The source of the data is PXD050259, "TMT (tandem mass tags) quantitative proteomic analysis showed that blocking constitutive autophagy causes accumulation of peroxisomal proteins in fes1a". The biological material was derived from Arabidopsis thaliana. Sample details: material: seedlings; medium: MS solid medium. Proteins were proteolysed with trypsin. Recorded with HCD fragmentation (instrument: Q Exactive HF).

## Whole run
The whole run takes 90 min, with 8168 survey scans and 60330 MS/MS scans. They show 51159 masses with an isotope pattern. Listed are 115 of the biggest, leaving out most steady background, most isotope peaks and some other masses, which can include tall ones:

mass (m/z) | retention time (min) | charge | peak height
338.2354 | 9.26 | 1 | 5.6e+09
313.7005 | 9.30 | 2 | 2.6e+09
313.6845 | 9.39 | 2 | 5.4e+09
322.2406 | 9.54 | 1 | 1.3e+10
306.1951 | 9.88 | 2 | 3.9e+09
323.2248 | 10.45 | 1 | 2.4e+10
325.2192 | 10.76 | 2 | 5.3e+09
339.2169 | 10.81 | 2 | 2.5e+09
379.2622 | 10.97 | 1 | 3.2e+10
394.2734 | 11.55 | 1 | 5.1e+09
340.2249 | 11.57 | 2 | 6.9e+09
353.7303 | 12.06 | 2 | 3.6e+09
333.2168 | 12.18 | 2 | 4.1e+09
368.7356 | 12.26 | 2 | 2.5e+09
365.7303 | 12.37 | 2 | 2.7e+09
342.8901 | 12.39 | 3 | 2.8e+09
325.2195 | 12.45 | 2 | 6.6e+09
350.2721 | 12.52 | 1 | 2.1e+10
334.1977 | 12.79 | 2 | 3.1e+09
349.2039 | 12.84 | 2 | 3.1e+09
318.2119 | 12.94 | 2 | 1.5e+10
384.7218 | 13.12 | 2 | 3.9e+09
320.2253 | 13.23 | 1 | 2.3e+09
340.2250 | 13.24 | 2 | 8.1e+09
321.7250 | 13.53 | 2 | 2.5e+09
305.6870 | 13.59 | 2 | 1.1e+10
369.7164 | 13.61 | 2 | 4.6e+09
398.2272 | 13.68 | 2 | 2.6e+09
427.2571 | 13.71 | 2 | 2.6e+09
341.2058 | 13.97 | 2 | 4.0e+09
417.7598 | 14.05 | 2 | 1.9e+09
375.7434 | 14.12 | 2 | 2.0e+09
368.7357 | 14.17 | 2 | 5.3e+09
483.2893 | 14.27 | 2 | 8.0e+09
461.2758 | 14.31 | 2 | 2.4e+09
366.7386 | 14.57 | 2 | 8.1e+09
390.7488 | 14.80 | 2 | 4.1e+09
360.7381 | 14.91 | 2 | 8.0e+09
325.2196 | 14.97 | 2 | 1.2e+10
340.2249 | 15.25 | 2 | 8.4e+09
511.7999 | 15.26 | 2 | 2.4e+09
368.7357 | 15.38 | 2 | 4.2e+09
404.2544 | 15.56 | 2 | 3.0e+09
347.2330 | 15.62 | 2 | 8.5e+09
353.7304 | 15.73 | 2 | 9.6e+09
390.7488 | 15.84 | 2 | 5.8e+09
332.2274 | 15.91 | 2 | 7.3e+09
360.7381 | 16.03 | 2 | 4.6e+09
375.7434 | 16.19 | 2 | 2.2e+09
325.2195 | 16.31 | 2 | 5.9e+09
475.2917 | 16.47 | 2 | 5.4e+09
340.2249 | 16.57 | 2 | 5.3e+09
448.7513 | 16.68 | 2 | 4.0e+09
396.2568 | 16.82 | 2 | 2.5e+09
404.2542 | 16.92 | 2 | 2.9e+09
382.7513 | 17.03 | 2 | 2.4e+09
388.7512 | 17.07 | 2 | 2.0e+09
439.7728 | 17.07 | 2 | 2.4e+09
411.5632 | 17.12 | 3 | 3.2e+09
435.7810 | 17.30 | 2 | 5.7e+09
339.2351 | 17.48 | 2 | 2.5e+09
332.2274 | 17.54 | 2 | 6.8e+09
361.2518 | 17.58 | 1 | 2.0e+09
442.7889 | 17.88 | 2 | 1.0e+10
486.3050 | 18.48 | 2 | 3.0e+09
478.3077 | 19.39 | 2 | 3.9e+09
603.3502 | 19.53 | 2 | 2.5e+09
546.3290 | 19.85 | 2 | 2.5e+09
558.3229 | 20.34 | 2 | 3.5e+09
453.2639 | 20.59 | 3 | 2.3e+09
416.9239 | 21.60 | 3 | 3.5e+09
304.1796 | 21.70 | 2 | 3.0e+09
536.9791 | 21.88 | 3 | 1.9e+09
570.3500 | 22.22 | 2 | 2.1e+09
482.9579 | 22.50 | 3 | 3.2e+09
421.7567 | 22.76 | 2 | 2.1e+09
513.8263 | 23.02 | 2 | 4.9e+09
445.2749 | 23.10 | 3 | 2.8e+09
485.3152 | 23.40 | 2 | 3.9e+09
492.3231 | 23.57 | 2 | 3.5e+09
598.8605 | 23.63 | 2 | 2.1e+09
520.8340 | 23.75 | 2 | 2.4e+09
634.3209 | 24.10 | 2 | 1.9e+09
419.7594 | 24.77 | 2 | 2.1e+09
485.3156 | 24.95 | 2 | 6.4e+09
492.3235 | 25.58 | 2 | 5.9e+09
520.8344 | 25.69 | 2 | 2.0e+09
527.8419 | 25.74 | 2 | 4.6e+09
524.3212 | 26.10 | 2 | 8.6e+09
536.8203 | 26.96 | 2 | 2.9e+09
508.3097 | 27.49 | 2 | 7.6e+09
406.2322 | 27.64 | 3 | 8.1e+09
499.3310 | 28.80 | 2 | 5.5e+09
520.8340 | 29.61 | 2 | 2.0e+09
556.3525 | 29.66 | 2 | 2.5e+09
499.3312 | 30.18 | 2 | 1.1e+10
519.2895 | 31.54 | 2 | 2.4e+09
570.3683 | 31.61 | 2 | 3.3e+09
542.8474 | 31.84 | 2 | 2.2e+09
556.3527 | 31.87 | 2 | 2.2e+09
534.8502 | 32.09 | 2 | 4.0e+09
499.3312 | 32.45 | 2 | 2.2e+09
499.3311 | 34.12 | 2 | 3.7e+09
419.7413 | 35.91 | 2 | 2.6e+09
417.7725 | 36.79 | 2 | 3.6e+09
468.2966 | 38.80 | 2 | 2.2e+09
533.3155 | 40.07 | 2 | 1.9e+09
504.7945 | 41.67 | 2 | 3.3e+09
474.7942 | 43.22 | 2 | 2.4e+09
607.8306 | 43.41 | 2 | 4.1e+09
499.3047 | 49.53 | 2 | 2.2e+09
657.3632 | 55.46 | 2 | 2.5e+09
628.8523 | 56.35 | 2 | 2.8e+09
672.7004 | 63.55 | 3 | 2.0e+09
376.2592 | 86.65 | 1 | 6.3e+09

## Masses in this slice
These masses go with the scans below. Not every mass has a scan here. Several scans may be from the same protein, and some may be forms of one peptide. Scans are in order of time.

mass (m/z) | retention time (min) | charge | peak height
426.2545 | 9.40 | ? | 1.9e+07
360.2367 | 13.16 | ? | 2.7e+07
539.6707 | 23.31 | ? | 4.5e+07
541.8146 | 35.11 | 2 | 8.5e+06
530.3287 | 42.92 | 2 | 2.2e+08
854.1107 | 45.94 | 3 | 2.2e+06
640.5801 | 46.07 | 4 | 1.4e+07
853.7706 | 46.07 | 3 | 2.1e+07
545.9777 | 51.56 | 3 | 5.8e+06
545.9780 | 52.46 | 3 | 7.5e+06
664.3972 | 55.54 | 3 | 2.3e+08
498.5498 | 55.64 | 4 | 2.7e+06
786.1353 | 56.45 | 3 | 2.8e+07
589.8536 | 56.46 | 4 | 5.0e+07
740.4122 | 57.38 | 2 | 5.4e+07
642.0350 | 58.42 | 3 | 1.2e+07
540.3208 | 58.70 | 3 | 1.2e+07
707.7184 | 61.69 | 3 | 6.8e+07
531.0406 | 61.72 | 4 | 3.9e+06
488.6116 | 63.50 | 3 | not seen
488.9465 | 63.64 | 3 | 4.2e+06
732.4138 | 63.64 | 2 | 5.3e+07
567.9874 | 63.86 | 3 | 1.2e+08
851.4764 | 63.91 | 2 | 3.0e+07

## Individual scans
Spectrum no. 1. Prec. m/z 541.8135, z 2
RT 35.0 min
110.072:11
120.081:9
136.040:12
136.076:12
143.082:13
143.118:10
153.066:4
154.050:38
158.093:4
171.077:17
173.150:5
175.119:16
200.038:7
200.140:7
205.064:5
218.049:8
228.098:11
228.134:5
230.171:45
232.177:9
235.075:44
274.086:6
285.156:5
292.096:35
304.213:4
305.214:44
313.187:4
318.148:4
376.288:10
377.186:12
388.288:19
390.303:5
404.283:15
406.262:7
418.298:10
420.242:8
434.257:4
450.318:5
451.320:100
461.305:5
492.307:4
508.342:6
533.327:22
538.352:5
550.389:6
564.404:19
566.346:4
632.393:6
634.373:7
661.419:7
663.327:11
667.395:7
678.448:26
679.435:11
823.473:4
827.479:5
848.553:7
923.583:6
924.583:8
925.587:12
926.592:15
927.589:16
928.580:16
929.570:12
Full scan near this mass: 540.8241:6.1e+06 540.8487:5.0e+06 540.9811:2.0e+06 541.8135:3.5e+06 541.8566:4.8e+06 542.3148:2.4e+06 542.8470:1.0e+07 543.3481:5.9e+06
Top candidate: SM(+15.99)GINLK(+304.21)
Reliability: 99%
Could also be: none
Protein: Chaperone protein ClpC1, chloroplastic (CLPC1, Q9FI56) (or a close relative)
Assignments:
451.320  y1
564.404  y2
678.448  y3
848.553  y5
235.075  b2
292.096  b3
661.419  y3-NH3
171.077  b2-CH4SO
228.098  b3-CH4SO
274.086  b3-H2O
285.156  internal-GIN
318.148  internal-M(+15.99)GI
305.214  whole tag

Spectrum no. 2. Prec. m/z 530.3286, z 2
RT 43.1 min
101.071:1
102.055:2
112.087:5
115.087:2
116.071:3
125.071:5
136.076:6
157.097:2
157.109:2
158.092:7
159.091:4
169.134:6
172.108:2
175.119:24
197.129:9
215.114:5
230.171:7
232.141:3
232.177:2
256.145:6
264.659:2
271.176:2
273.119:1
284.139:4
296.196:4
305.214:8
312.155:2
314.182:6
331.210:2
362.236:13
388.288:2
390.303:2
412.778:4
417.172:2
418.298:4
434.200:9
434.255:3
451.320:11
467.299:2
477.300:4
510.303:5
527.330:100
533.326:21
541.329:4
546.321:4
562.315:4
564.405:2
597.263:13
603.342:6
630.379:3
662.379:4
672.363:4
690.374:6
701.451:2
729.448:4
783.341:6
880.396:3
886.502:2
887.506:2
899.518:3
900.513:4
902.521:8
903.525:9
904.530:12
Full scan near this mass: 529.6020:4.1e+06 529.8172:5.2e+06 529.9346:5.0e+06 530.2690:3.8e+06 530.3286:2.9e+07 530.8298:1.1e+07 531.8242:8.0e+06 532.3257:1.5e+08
Top candidate: (+304.21)-LDPVVGR
Reliability: 98%
Could also be: none
Protein: Chaperone protein ClpC1, chloroplastic (CLPC1, Q9FI56) (or a close relative)
Assignments:
175.119  y1
232.141  y2
331.210  y3
527.330  y5
418.298  b1
533.326  b2
630.379  b3
729.448  b4
157.109  y1-H2O
158.092  y1-NH3
215.114  y2-NH3
314.182  y3-NH3
510.303  y5-NH3
390.303  a1
701.451  a4
157.097  internal-VG
169.134  internal-PV-CO
197.129  internal-PV
296.196  internal-PVV
312.155  internal-DPV
112.087  imm. R-NH3
305.214  whole tag

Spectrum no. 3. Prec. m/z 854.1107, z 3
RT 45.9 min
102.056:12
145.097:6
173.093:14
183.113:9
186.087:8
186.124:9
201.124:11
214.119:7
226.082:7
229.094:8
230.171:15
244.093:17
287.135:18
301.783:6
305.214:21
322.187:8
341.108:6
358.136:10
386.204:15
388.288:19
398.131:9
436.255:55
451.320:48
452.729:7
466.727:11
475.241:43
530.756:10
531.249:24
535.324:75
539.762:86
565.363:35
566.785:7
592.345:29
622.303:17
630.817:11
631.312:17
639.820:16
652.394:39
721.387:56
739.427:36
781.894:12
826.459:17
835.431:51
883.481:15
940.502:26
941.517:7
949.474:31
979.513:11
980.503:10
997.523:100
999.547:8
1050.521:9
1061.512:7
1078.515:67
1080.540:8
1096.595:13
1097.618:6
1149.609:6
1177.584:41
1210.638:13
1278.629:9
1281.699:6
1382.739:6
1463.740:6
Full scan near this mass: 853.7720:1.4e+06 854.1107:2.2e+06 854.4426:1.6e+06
Top candidate: (+304.21)-MVGENNEVTANVGGGSSSNK(+304.21) with an M+1 precursor
Reliability: 99%
Could also be: none
Protein: Chaperone protein ClpC1, chloroplastic (CLPC1, Q9FI56)
Assignments:
451.320  y1
565.363  y2
652.394  y3
739.427  y4
826.459  y5
883.481  y6
940.502  y7
997.523  y8
1096.595  y9
1210.638  y10
436.255  b1
535.324  b2
592.345  b3
721.387  b4
835.431  b5
949.474  b6
1078.515  b7
1177.584  b8
1278.629  b9
979.513  y8-H2O
980.503  y8-NH3
1050.521  a7
145.097  internal-TA-CO
173.093  internal-TA
183.113  internal-VT-H2O
186.087  internal-AN
186.124  internal-NV-CO
201.124  internal-VT
214.119  internal-NV
226.082  internal-EN-H2O
229.094  internal-NN
244.093  internal-EN
287.135  internal-TAN
358.136  internal-ENN
386.204  internal-VTAN
102.056  imm. E
305.214  whole tag

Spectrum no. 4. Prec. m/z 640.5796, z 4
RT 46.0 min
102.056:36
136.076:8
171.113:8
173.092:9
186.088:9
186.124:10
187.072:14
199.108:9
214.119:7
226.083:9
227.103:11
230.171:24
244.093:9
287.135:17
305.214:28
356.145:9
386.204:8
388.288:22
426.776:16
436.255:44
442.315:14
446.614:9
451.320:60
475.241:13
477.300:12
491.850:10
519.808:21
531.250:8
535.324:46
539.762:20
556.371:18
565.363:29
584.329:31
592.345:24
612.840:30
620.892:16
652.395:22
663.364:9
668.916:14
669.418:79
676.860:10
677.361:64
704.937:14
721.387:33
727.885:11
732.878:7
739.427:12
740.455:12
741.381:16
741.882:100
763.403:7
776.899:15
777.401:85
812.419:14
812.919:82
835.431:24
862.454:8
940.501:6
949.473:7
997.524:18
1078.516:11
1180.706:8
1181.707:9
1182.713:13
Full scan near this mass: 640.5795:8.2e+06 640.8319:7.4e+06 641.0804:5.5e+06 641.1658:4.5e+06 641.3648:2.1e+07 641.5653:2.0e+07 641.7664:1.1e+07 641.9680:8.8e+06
Top candidate: (+304.21)-MVGENNEVTANVGGGSSSNK(+304.21)
Reliability: 99%
Could also be: none
Protein: Chaperone protein ClpC1, chloroplastic (CLPC1, Q9FI56)
Assignments:
451.320  y1
565.363  y2
652.395  y3
739.427  y4
940.501  y7
997.524  y8
436.255  b1
535.324  b2
592.345  b3
721.387  b4
835.431  b5
949.473  b6
1078.516  b7
732.878  y13-NH3++
214.119  internal-VGG
287.135  internal-TAN
386.204  internal-VTAN
102.056  imm. E
305.214  whole tag

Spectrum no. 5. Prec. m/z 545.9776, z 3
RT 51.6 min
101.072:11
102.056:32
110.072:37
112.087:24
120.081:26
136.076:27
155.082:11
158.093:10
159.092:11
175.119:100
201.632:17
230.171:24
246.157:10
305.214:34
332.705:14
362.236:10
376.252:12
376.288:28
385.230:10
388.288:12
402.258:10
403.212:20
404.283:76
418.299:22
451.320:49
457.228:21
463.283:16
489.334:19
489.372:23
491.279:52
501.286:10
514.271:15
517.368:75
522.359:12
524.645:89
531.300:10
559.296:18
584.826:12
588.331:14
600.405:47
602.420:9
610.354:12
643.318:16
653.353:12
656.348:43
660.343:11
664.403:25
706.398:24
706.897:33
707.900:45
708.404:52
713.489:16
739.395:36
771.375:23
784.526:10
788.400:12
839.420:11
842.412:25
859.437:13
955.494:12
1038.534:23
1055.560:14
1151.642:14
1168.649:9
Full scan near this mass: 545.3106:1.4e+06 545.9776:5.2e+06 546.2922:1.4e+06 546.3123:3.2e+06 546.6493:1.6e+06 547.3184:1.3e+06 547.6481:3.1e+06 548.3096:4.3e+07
Top candidate: (+304.21)-VIM(+15.99)LAQEEARR
Reliability: 99%
Could also be: none
Protein: Chaperone protein ClpC1, chloroplastic (CLPC1, Q9FI56)
Assignments:
175.119  y1
402.258  y3
201.632  y3++
531.300  y4
660.343  y5
788.400  y6
859.437  y7
404.283  b1
517.368  b2
664.403  b3
158.093  y1-NH3
385.230  y3-NH3
514.271  y4-NH3
643.318  y5-NH3
771.375  y6-NH3
842.412  y7-NH3
955.494  y8-NH3
1055.560  y9-CH4SO
1168.649  y10-CH4SO
600.405  b3-CH4SO
713.489  b4-CH4SO
784.526  b5-CH4SO
376.288  a1
489.372  a2
524.645  prec-CH4SO+++
101.072  imm. Q
102.056  imm. E
112.087  imm. R-NH3
305.214  whole tag

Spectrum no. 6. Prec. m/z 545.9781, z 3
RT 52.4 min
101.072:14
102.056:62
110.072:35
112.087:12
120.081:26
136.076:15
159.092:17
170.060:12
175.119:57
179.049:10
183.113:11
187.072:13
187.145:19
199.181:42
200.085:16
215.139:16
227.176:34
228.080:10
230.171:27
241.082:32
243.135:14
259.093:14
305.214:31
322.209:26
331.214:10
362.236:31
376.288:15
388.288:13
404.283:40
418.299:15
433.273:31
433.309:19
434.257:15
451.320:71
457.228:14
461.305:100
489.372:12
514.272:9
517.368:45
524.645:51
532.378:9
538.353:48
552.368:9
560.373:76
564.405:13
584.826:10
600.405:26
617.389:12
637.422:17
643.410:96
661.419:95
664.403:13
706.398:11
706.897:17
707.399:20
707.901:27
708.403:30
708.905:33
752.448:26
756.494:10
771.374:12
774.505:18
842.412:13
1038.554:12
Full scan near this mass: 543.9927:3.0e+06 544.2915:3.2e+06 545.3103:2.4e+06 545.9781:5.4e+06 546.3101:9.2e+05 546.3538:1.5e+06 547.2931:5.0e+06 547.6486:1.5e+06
Same precursor as scan 5. Recurring here: scan 5's b1, b2, b3 and y1.
Top candidate: (+304.21)-VIM(+15.99)LAQEEARR
Reliability: 90%
Could also be: none
Protein: Chaperone protein ClpC1, chloroplastic (CLPC1, Q9FI56)
Assignments:
175.119  y1
404.283  b1
517.368  b2
664.403  b3
514.272  y4-NH3
771.374  y6-NH3
842.412  y7-NH3
600.405  b3-CH4SO
376.288  a1
489.372  a2
524.645  prec-CH4SO+++
101.072  imm. Q
102.056  imm. E
112.087  imm. R-NH3
305.214  whole tag

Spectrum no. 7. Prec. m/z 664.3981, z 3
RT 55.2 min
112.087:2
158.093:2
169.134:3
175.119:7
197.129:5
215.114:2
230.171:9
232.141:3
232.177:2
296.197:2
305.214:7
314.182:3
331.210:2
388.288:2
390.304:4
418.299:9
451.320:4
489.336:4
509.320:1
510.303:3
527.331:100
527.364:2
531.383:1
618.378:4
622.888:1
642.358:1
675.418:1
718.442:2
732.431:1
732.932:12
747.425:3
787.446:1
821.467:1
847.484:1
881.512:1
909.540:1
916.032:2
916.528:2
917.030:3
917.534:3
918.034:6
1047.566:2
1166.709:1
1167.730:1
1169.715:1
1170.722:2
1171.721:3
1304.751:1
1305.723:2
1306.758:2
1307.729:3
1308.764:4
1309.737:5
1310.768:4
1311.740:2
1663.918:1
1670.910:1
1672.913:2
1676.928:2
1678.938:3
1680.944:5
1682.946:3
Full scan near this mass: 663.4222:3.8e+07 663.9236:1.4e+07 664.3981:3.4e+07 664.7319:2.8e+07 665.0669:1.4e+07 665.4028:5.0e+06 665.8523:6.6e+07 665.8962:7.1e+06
Against scan 2, this peptide measures about 931.53 Da heavier. Recurring here: that scan's b1, y1, y2, y3 and y5.
Top candidate: (+304.21)-LAEEGK(+304.21)LDPVVGR
Reliability: 99%
Could also be: none
Protein: Chaperone protein ClpC1, chloroplastic (CLPC1, Q9FI56) (or a close relative)
Assignments:
175.119  y1
232.141  y2
331.210  y3
527.331  y5
642.358  y6
622.888  y9++
787.446  y12++
418.299  b1
489.336  b2
618.378  b3
747.425  b4
675.418  b7++
732.932  b8++
158.093  y1-NH3
215.114  y2-NH3
314.182  y3-NH3
510.303  y5-NH3
1170.722  y8-NH3
390.304  a1
169.134  internal-PV-CO
197.129  internal-PV
296.197  internal-PVV
718.442  internal-GK(+304.21)LD
112.087  imm. R-NH3
305.214  whole tag
1171.721  y8-NH3 isotope

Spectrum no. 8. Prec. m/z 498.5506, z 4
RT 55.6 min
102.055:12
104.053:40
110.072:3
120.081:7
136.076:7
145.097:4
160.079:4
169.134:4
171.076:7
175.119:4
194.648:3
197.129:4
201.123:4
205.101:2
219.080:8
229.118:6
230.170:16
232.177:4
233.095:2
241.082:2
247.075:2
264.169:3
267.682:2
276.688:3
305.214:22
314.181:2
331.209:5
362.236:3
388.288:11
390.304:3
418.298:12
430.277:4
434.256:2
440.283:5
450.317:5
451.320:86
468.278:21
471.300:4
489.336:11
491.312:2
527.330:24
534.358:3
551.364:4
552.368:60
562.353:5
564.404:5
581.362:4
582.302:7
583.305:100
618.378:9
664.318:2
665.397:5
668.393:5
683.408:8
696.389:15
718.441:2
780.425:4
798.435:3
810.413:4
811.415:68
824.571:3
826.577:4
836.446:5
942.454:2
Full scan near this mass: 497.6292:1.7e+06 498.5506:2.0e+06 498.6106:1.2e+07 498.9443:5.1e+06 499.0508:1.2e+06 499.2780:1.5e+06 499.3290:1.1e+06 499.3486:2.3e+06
The same neutral mass as scan 7, at another charge and at about the same time. Recurring here: that scan's b1, b2, b3, y1, y3 and y5.
Top candidate: (+304.21)-LAEEGK(+304.21)LDPVVGR
Reliability: 90%
Could also be: none
Protein: Chaperone protein ClpC1, chloroplastic (CLPC1, Q9FI56) (or a close relative)
Assignments:
175.119  y1
331.209  y3
430.277  y4
527.330  y5
264.169  y5++
418.298  b1
489.336  b2
618.378  b3
314.181  y3-NH3
390.304  a1
102.055  imm. E
305.214  whole tag
Likely also present: (+304.21)-YDIDMTK(+304.21), charge 3, m/z 498.61; its peaks: y1 451.320, y2 552.368, b2 583.305, y3 683.408, b3 696.389, y4 798.435, b4 811.415, b5 942.454

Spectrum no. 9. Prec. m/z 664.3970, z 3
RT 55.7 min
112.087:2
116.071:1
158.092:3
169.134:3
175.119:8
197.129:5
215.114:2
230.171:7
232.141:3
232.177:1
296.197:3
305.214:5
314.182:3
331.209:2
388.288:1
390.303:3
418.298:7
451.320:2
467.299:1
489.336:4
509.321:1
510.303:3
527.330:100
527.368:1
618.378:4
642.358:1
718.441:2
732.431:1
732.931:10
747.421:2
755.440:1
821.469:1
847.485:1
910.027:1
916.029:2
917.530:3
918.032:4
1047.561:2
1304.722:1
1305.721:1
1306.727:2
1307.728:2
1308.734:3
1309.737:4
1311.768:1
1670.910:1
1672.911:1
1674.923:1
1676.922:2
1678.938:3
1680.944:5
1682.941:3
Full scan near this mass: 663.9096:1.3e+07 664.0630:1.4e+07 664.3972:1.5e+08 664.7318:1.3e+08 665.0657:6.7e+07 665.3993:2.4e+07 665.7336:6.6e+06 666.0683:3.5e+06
Same precursor as scan 7. The peaks in common include that scan's b3, b4, b8++, y1, y2, y3, y5 and y6.
Top candidate: (+304.21)-LAEEGK(+304.21)LDPVVGR
Reliability: 99%
Could also be: none
Protein: Chaperone protein ClpC1, chloroplastic (CLPC1, Q9FI56) (or a close relative)
Assignments:
175.119  y1
232.141  y2
331.209  y3
527.330  y5
642.358  y6
755.440  y7
418.298  b1
489.336  b2
618.378  b3
747.421  b4
732.931  b8++
158.092  y1-NH3
215.114  y2-NH3
314.182  y3-NH3
510.303  y5-NH3
390.303  a1
169.134  internal-PV-CO
197.129  internal-PV
296.197  internal-PVV
718.441  internal-GK(+304.21)LD
112.087  imm. R-NH3
305.214  whole tag

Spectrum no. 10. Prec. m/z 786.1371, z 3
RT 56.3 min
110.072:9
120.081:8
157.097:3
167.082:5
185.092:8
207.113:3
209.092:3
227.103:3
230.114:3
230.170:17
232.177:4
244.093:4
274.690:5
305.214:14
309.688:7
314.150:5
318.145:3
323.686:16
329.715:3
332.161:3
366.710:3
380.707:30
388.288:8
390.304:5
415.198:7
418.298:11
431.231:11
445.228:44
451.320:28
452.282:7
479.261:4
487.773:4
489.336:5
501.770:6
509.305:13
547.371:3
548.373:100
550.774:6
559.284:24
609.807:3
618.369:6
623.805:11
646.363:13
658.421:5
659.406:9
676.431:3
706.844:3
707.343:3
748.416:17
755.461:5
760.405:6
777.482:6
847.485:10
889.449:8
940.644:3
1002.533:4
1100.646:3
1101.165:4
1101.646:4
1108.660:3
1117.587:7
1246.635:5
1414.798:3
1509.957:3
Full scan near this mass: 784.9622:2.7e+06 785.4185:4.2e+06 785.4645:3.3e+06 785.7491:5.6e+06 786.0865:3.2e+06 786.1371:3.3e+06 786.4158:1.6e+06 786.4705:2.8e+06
Top candidate: (+304.21)-IASGDVPETIEGK(+304.21)K(+304.21)
Reliability: 90%
Could also be: none
Protein: Chaperone protein ClpC1, chloroplastic (CLPC1, Q9FI56)
Assignments:
451.320  y1
940.644  y3
755.461  y8++
418.298  b1
489.336  b2
748.416  b5
847.485  b6
390.304  a1
548.373  a3
305.214  whole tag

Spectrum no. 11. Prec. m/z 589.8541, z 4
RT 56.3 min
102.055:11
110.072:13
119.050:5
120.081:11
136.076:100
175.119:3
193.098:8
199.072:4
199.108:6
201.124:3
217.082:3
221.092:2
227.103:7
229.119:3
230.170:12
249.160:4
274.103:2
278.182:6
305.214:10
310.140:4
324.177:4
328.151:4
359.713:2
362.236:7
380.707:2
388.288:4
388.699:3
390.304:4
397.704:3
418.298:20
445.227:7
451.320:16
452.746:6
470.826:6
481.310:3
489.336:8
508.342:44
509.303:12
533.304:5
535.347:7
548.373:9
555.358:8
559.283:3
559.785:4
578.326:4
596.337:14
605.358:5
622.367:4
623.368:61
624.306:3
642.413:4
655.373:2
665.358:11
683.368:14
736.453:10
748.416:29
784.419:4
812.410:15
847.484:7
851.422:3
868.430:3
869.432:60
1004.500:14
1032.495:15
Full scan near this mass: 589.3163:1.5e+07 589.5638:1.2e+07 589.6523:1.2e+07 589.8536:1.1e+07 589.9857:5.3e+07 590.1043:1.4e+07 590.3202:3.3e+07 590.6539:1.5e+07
The same neutral mass as scan 10, in a different charge state and at about the same time. Recurring here: that scan's b1, b2, b5, b6 and y1.
Top candidate: (+304.21)-IASGDVPETIEGK(+304.21)K(+304.21)
Reliability: 98%
Could also be: none
Protein: Chaperone protein ClpC1, chloroplastic (CLPC1, Q9FI56)
Assignments:
451.320  y1
470.826  y3++
535.347  y4++
642.413  y6++
418.298  b1
489.336  b2
748.416  b5
847.484  b6
390.304  a1
548.373  a3
310.140  internal-PET-H2O
328.151  internal-PET
102.055  imm. E
305.214  whole tag
Likely also present: (+304.21)-GFSSEGYIDGK(+304.21), charge 3, m/z 589.99; its peaks: y2 508.342, b2 509.303, b3 596.337, y3 623.368, b4 683.368, y4 736.453, b5 812.410, b6 869.432, b7 1032.495

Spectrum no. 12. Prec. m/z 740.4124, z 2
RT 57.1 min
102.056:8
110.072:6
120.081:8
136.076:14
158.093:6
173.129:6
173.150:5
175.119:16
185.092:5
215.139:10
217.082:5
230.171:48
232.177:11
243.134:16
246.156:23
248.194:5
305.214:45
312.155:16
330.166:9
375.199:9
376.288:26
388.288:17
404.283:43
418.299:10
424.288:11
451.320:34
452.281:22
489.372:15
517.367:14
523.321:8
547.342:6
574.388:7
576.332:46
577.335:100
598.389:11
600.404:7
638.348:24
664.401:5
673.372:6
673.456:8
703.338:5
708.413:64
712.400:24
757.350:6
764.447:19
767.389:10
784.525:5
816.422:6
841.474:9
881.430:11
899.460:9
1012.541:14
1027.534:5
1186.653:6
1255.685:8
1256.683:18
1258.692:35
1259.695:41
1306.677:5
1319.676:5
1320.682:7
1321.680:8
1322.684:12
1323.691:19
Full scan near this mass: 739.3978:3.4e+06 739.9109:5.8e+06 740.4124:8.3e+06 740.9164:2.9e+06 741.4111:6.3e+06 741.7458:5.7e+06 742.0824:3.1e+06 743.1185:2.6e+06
Relative to scan 5, this peptide measures about 156.10 Da lighter. Shared peaks include scan 5's b1, b2, b3 and y1. Shifted by that mass: that scan's y3 to 246.156 (y2 here), y4 to 375.199 (y3 here), y7 to 703.338 (y6 here).
Top candidate: (+304.21)-VIM(+15.99)LAQEEAR
Reliability: 99%
Could also be: none
Protein: Chaperone protein ClpC1, chloroplastic (CLPC1, Q9FI56)
Assignments:
175.119  y1
246.156  y2
375.199  y3
703.338  y6
816.422  y7
404.283  b1
517.367  b2
664.401  b3
158.093  y1-NH3
899.460  y8-CH4SO
1012.541  y9-CH4SO
600.404  b3-CH4SO
784.525  b5-CH4SO
376.288  a1
489.372  a2
708.413  prec-CH4SO++
102.056  imm. E
305.214  whole tag

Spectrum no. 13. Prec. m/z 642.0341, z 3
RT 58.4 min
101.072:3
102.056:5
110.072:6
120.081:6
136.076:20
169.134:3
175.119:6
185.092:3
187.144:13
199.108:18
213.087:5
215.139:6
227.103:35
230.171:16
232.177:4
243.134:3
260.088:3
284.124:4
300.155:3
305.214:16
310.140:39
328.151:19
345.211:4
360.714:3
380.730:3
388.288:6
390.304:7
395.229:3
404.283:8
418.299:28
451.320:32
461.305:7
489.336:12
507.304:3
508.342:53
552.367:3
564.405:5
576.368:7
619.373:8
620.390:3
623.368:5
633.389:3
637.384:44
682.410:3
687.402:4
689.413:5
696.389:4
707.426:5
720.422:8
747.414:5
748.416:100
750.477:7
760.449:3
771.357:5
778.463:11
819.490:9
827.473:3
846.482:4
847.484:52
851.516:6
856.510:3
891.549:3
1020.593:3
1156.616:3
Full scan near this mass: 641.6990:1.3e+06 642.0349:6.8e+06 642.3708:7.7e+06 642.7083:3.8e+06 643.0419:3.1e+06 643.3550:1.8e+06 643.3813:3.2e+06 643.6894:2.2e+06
Against scan 11, the neutral mass is about 432.31 Da lighter. The peaks in common include that scan's b1, b2, b5, b6 and y1.
Top candidate: (+304.21)-IASGDVPETIEGK(+304.21)
Reliability: 99%
Could also be: none
Protein: Chaperone protein ClpC1, chloroplastic (CLPC1, Q9FI56) (or a close relative)
Assignments:
451.320  y1
508.342  y2
637.384  y3
851.516  y5
418.299  b1
489.336  b2
576.368  b3
633.389  b4
748.416  b5
847.484  b6
619.373  y3-H2O
1156.616  b9-H2O
390.304  a1
720.422  a5
819.490  a6
187.144  internal-TI-CO
199.108  internal-PE-CO
215.139  internal-TI
227.103  internal-PE
243.134  internal-IE
260.088  internal-SGD
300.155  internal-IEG
310.140  internal-PET-H2O
328.151  internal-PET
102.056  imm. E
305.214  whole tag

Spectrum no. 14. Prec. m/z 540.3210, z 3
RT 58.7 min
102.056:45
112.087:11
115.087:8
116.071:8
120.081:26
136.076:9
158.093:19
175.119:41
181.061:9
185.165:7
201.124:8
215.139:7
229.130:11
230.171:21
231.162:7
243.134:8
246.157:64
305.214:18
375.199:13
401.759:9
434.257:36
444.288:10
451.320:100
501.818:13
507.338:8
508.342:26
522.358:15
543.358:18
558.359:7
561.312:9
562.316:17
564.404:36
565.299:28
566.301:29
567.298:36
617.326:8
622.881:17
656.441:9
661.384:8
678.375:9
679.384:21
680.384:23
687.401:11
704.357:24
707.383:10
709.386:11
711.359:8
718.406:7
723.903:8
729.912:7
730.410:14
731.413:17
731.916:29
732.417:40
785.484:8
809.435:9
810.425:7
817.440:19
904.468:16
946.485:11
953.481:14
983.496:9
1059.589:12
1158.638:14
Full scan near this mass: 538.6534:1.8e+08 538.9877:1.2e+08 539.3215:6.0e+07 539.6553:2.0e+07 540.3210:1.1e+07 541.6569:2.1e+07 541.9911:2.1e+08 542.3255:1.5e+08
Top candidate: (+304.21)-RVLELSLEEAR
Reliability: 99%
Could also be: none
Protein: Chaperone protein ClpC1, chloroplastic (CLPC1, Q9FI56) (or a close relative)
Assignments:
175.119  y1
246.157  y2
375.199  y3
617.326  y5
704.357  y6
817.440  y7
946.485  y8
1158.638  y10
231.162  b1++
401.759  b4++
501.818  b6++
558.359  b7++
622.881  b8++
687.401  b9++
158.093  y1-NH3
229.130  y2-NH3
543.358  b2-NH3
656.441  b3-NH3
785.484  b4-NH3
102.056  imm. E
112.087  imm. R-NH3
305.214  whole tag

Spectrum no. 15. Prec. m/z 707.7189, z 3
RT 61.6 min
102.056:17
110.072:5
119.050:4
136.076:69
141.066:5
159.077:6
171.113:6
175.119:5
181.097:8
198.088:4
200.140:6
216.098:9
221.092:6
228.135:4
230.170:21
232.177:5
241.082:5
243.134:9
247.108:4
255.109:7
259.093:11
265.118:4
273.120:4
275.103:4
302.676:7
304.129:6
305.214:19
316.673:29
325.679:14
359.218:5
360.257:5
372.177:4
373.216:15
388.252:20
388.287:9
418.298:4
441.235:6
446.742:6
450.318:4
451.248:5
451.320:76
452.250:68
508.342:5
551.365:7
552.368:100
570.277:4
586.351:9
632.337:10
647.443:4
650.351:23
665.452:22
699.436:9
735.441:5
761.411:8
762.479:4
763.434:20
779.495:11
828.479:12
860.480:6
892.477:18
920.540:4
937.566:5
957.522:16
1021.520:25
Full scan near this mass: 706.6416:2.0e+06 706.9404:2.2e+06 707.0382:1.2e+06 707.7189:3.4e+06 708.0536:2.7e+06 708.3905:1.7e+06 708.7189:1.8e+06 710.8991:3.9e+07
Top candidate: (+304.21)-M(+15.99)PTLEEYGTNLTK(+304.21)
Reliability: 99%
Could also be: none
Protein: Chaperone protein ClpC1, chloroplastic (CLPC1, Q9FI56) (or a close relative)
Assignments:
451.320  y1
552.368  y2
665.452  y3
779.495  y4
937.566  y6
452.250  b1
650.351  b3
763.434  b4
892.477  b5
1021.520  b6
647.443  y3-H2O
920.540  y6-NH3
586.351  b3-CH4SO
632.337  b3-H2O
699.436  b4-CH4SO
828.479  b5-CH4SO
957.522  b6-CH4SO
735.441  a4
141.066  internal-GT-H2O
159.077  internal-GT
198.088  internal-TN-H2O
200.140  internal-NL-CO
216.098  internal-TN
221.092  internal-YG
228.135  internal-NL
241.082  internal-EE-H2O
243.134  internal-LE
255.109  internal-GTN-H2O
259.093  internal-EE
273.120  internal-GTN
372.177  internal-LEE
441.235  internal-PTLE
570.277  internal-PTLEE
102.056  imm. E
136.076  imm. Y
305.214  whole tag

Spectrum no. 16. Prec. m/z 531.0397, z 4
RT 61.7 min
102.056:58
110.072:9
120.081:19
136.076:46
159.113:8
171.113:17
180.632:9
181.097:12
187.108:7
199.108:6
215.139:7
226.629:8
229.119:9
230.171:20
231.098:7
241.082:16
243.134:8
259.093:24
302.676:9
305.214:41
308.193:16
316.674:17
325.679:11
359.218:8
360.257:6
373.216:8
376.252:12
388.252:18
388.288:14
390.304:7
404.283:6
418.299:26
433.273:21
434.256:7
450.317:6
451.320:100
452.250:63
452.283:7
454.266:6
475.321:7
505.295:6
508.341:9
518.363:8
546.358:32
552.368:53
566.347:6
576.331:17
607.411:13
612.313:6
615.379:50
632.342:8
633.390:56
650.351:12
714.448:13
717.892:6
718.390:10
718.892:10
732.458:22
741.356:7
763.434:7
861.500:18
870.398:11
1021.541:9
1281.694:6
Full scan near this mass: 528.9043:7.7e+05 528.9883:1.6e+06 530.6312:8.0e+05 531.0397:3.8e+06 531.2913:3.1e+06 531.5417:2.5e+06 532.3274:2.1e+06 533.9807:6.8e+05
The same neutral mass as scan 15, in a different charge state and at about the same time. The peaks in common include that scan's b1, b3, b4, y1 and y2.
Top candidate: (+304.21)-M(+15.99)PTLEEYGTNLTK(+304.21)
Reliability: 90%
Could also be: none
Protein: Chaperone protein ClpC1, chloroplastic (CLPC1, Q9FI56) (or a close relative)
Assignments:
451.320  y1
552.368  y2
452.250  b1
650.351  b3
763.434  b4
632.342  b3-H2O
102.056  imm. E
136.076  imm. Y
305.214  whole tag

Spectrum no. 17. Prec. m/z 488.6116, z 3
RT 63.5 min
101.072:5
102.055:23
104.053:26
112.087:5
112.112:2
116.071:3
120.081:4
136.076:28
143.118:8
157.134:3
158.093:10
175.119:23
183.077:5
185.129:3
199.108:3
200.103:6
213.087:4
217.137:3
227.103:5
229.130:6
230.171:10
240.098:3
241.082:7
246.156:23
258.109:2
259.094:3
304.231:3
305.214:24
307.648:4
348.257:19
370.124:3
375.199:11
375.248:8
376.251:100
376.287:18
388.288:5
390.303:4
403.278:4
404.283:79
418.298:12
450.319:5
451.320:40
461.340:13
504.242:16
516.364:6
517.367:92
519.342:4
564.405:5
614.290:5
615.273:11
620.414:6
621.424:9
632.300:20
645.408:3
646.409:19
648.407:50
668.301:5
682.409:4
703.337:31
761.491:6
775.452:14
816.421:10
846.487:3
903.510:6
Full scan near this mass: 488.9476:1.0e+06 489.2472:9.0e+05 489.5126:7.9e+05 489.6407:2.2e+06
Against scan 12, this peptide measures about 16.00 Da lighter. Shared peaks include scan 12's b1, b2, y1, y2, y3, y6 and y7. Moved by the same mass: that scan's b3 to 648.407.
Top candidate: (+304.21)-VIMLAQEEAR
Reliability: 99%
Could also be: none
Protein: Chaperone protein ClpC1, chloroplastic (CLPC1, Q9FI56)
Assignments:
175.119  y1
246.156  y2
375.199  y3
504.242  y4
632.300  y5
703.337  y6
816.421  y7
404.283  b1
517.367  b2
648.407  b3
761.491  b4
158.093  y1-NH3
229.130  y2-NH3
614.290  y5-H2O
615.273  y5-NH3
307.648  y5-H2O++
376.287  a1
620.414  a3
157.134  internal-LA-CO
185.129  internal-LA
200.103  internal-AQ
240.098  internal-QE-H2O
241.082  internal-EE-H2O
258.109  internal-QE
259.094  internal-EE
101.072  imm. Q
102.055  imm. E
104.053  imm. M
112.087  imm. R-NH3
305.214  whole tag

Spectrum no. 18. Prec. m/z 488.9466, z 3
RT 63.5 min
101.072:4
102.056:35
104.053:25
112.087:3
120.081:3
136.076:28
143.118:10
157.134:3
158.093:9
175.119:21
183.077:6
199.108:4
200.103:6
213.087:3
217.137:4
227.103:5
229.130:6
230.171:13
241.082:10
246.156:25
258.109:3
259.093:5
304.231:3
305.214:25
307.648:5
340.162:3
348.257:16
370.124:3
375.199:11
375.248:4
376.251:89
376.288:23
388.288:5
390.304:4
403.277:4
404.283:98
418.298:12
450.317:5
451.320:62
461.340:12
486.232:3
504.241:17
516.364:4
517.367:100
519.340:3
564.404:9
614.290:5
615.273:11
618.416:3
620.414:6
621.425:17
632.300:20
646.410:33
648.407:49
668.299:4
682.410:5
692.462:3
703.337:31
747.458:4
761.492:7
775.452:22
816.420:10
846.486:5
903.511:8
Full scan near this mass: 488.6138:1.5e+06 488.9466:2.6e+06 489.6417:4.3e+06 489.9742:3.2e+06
Top candidate: (+304.21)-VIMLAQEEAR with an M+1 precursor
Reliability: 99%
Could also be: none
Protein: Chaperone protein ClpC1, chloroplastic (CLPC1, Q9FI56)
Assignments:
175.119  y1
246.156  y2
375.199  y3
504.241  y4
632.300  y5
703.337  y6
816.420  y7
404.283  b1
517.367  b2
648.407  b3
761.492  b4
158.093  y1-NH3
229.130  y2-NH3
486.232  y4-H2O
614.290  y5-H2O
615.273  y5-NH3
307.648  y5-H2O++
376.288  a1
620.414  a3
200.103  internal-AQ
241.082  internal-EE-H2O
258.109  internal-QE
259.093  internal-EE
101.072  imm. Q
102.056  imm. E
104.053  imm. M
112.087  imm. R-NH3
305.214  whole tag

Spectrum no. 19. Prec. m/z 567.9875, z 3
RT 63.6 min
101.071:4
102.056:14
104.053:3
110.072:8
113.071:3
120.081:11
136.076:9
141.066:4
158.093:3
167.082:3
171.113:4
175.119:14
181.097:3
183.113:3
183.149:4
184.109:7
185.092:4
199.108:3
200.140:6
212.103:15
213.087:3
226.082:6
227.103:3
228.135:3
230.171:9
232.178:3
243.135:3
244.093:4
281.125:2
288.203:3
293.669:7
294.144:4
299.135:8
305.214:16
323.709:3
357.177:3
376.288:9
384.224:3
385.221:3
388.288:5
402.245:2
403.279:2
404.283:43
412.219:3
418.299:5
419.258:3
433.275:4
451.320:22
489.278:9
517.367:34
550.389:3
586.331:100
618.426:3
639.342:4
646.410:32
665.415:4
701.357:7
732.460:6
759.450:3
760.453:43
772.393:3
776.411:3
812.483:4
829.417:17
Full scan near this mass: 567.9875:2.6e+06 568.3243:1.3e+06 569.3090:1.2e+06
Top candidate: (+304.21)-VLENLGADPSNIR
Reliability: 99%
Could also be: none
Protein: Chaperone protein ClpC1, chloroplastic (CLPC1, Q9FI56) (or a close relative)
Assignments:
175.119  y1
288.203  y2
402.245  y3
489.278  y4
586.331  y5
293.669  y5++
701.357  y6
772.393  y7
829.417  y8
404.283  b1
517.367  b2
646.410  b3
760.453  b4
158.093  y1-NH3
385.221  y3-NH3
376.288  a1
732.460  a4
167.082  internal-PS-H2O
171.113  internal-LG
185.092  internal-PS
200.140  internal-NL-CO
213.087  internal-DP
226.082  internal-EN-H2O
228.135  internal-NL
243.135  internal-LE
244.093  internal-EN
281.125  internal-PSN-H2O
299.135  internal-PSN
357.177  internal-LEN
412.219  internal-PSNI
102.056  imm. E
305.214  whole tag

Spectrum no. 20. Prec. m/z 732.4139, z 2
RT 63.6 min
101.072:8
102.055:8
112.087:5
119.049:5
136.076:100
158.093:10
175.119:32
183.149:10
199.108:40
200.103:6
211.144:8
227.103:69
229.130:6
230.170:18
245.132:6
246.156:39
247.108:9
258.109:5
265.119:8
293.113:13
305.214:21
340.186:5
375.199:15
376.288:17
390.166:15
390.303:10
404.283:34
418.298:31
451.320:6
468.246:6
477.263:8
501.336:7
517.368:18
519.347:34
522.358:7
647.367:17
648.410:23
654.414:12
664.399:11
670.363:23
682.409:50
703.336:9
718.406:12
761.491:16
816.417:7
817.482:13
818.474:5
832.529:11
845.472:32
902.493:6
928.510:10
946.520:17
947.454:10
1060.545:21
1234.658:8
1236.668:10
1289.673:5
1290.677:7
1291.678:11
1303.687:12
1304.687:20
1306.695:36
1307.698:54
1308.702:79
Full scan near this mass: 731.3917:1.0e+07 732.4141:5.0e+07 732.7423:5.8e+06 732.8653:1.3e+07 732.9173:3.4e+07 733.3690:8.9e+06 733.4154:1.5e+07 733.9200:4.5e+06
Same neutral mass as scan 17, in a different charge state and at about the same time. The peaks in common include scan 17's b2, b3, b4, y1, y2, y3, y6 and y7.
Top candidate: (+304.21)-VIMLAQEEAR
Reliability: 99%
Could also be: none
Protein: Chaperone protein ClpC1, chloroplastic (CLPC1, Q9FI56)
Assignments:
175.119  y1
246.156  y2
375.199  y3
703.336  y6
816.417  y7
947.454  y8
1060.545  y9
404.283  b1
517.368  b2
648.410  b3
761.491  b4
832.529  b5
158.093  y1-NH3
229.130  y2-NH3
376.288  a1
101.072  imm. Q
102.055  imm. E
112.087  imm. R-NH3
305.214  whole tag
Likely also present: (+304.21)-GDLGAQIPLEQVPAAQQR, charge 3, m/z 732.41; its peaks: b2 477.263, b4 647.367, y6 670.363, b5 718.406, y11 1236.668

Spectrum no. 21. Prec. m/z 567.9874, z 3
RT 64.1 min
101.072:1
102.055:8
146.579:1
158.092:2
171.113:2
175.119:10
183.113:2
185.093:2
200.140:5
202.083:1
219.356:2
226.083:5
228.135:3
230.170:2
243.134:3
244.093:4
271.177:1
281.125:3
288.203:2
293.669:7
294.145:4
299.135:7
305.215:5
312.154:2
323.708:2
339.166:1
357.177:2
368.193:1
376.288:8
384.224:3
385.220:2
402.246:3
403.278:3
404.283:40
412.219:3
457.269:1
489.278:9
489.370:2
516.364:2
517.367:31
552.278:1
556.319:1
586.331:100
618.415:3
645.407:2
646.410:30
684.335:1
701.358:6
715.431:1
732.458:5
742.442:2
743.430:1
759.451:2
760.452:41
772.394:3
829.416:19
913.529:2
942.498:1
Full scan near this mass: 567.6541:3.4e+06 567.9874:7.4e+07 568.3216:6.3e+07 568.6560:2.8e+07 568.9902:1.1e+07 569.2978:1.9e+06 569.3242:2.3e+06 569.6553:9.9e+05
The same precursor as scan 19. The peaks in common include scan 19's y2, y3, y4, y5, y5++, y6, y7 and y8.
Top candidate: (+304.21)-VLENLGADPSNIR
Reliability: 99%
Could also be: none
Protein: Chaperone protein ClpC1, chloroplastic (CLPC1, Q9FI56) (or a close relative)
Assignments:
175.119  y1
288.203  y2
402.246  y3
489.278  y4
586.331  y5
293.669  y5++
701.358  y6
772.394  y7
829.416  y8
942.498  y9
404.283  b1
517.367  b2
646.410  b3
760.452  b4
158.092  y1-NH3
271.177  y2-NH3
385.220  y3-NH3
684.335  y6-NH3
742.442  b4-H2O
743.430  b4-NH3
913.529  b6-NH3
376.288  a1
489.370  a2
618.415  a3
732.458  a4
171.113  internal-LG
185.093  internal-PS
200.140  internal-NL-CO
202.083  internal-SN
226.083  internal-EN-H2O
228.135  internal-NL
243.134  internal-LE
244.093  internal-EN
281.125  internal-PSN-H2O
299.135  internal-PSN
339.166  internal-LEN-H2O
357.177  internal-LEN
412.219  internal-PSNI
102.055  imm. E
305.215  whole tag

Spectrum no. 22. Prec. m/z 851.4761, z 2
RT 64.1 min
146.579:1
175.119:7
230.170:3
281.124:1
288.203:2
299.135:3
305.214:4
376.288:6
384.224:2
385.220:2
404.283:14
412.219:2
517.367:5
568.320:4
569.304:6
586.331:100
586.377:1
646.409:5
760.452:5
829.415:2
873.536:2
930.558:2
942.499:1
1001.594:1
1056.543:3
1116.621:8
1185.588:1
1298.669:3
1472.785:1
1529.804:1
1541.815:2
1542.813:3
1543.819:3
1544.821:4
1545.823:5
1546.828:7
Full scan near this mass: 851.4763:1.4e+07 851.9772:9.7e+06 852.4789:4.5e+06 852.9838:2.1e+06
The same neutral mass as scan 21, at another charge and at about the same time. The peaks in common include that scan's b2, b3, b4, y1, y2, y5, y8 and y9.
Top candidate: (+304.21)-VLENLGADPSNIR
Reliability: 99%
Could also be: none
Protein: Chaperone protein ClpC1, chloroplastic (CLPC1, Q9FI56) (or a close relative)
Assignments:
175.119  y1
288.203  y2
586.331  y5
829.415  y8
942.499  y9
1056.543  y10
1185.588  y11
1298.669  y12
404.283  b1
517.367  b2
646.409  b3
760.452  b4
873.536  b5
930.558  b6
1001.594  b7
1116.621  b8
385.220  y3-NH3
568.320  y5-H2O
569.304  y5-NH3
376.288  a1
281.124  internal-PSN-H2O
299.135  internal-PSN
412.219  internal-PSNI
305.214  whole tag

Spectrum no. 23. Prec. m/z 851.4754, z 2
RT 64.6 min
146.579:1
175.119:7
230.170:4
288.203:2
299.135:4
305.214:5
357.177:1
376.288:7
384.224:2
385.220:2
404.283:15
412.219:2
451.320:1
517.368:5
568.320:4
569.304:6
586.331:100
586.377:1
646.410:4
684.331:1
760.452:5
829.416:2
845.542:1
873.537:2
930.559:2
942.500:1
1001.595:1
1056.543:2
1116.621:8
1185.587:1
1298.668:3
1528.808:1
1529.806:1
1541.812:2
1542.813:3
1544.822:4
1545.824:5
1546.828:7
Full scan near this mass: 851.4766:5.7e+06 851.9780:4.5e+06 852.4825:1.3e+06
The same precursor as scan 22. Recurring here: scan 22's y1, y2, y5, y8, y9, y10, y11 and y12.
Top candidate: (+304.21)-VLENLGADPSNIR
Reliability: 99%
Could also be: none
Protein: Chaperone protein ClpC1, chloroplastic (CLPC1, Q9FI56) (or a close relative)
Assignments:
175.119  y1
288.203  y2
586.331  y5
829.416  y8
942.500  y9
1056.543  y10
1185.587  y11
1298.668  y12
404.283  b1
517.368  b2
646.410  b3
760.452  b4
873.537  b5
930.559  b6
1001.595  b7
1116.621  b8
385.220  y3-NH3
568.320  y5-H2O
569.304  y5-NH3
684.331  y6-NH3
376.288  a1
845.542  a5
299.135  internal-PSN
357.177  internal-LEN
412.219  internal-PSNI
305.214  whole tag

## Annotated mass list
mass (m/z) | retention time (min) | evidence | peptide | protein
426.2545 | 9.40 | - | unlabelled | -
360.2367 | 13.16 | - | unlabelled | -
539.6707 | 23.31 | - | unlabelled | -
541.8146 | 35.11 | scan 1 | SM(+15.99)GINLK(+304.21) | CLPC1 (or a close relative)
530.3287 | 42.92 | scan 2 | (+304.21)-LDPVVGR | CLPC1 (or a close relative)
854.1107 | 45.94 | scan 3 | (+304.21)-MVGENNEVTANVGGGSSSNK(+304.21) with an M+1 precursor | CLPC1
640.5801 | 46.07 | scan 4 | (+304.21)-MVGENNEVTANVGGGSSSNK(+304.21) | CLPC1
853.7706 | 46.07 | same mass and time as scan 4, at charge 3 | (+304.21)-MVGENNEVTANVGGGSSSNK(+304.21) | CLPC1
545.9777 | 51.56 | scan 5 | (+304.21)-VIM(+15.99)LAQEEARR | CLPC1
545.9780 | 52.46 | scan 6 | (+304.21)-VIM(+15.99)LAQEEARR | CLPC1
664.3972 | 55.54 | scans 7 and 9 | (+304.21)-LAEEGK(+304.21)LDPVVGR | CLPC1 (or a close relative)
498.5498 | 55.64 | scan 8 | (+304.21)-LAEEGK(+304.21)LDPVVGR | CLPC1 (or a close relative)
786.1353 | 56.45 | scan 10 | (+304.21)-IASGDVPETIEGK(+304.21)K(+304.21) | CLPC1
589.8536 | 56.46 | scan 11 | (+304.21)-IASGDVPETIEGK(+304.21)K(+304.21) | CLPC1
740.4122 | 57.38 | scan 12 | (+304.21)-VIM(+15.99)LAQEEAR | CLPC1
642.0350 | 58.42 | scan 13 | (+304.21)-IASGDVPETIEGK(+304.21) | CLPC1 (or a close relative)
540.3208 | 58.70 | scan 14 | (+304.21)-RVLELSLEEAR | CLPC1 (or a close relative)
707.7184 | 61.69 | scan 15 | (+304.21)-M(+15.99)PTLEEYGTNLTK(+304.21) | CLPC1 (or a close relative)
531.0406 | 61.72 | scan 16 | (+304.21)-M(+15.99)PTLEEYGTNLTK(+304.21) | CLPC1 (or a close relative)
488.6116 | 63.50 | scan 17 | (+304.21)-VIMLAQEEAR | CLPC1
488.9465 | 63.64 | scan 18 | (+304.21)-VIMLAQEEAR with an M+1 precursor | CLPC1
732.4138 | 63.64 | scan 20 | (+304.21)-VIMLAQEEAR | CLPC1
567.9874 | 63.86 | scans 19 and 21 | (+304.21)-VLENLGADPSNIR | CLPC1 (or a close relative)
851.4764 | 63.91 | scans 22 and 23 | (+304.21)-VLENLGADPSNIR | CLPC1 (or a close relative)

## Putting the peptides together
- Scans 1, 2, 3, 4, 5, 6, 7, 8, 9, 10, 11, 12, 13, 14, 15, 16, 17, 18, 19, 20, 21, 22 and 23: 11 peptides of Chaperone protein ClpC1, chloroplastic (CLPC1, Q9FI56). These scans cover residues 105-115, 144-150, 179-189, 216-228, 234-279 and 319-332 of its 929 residues. 7 of the peptides could also come from a close relative.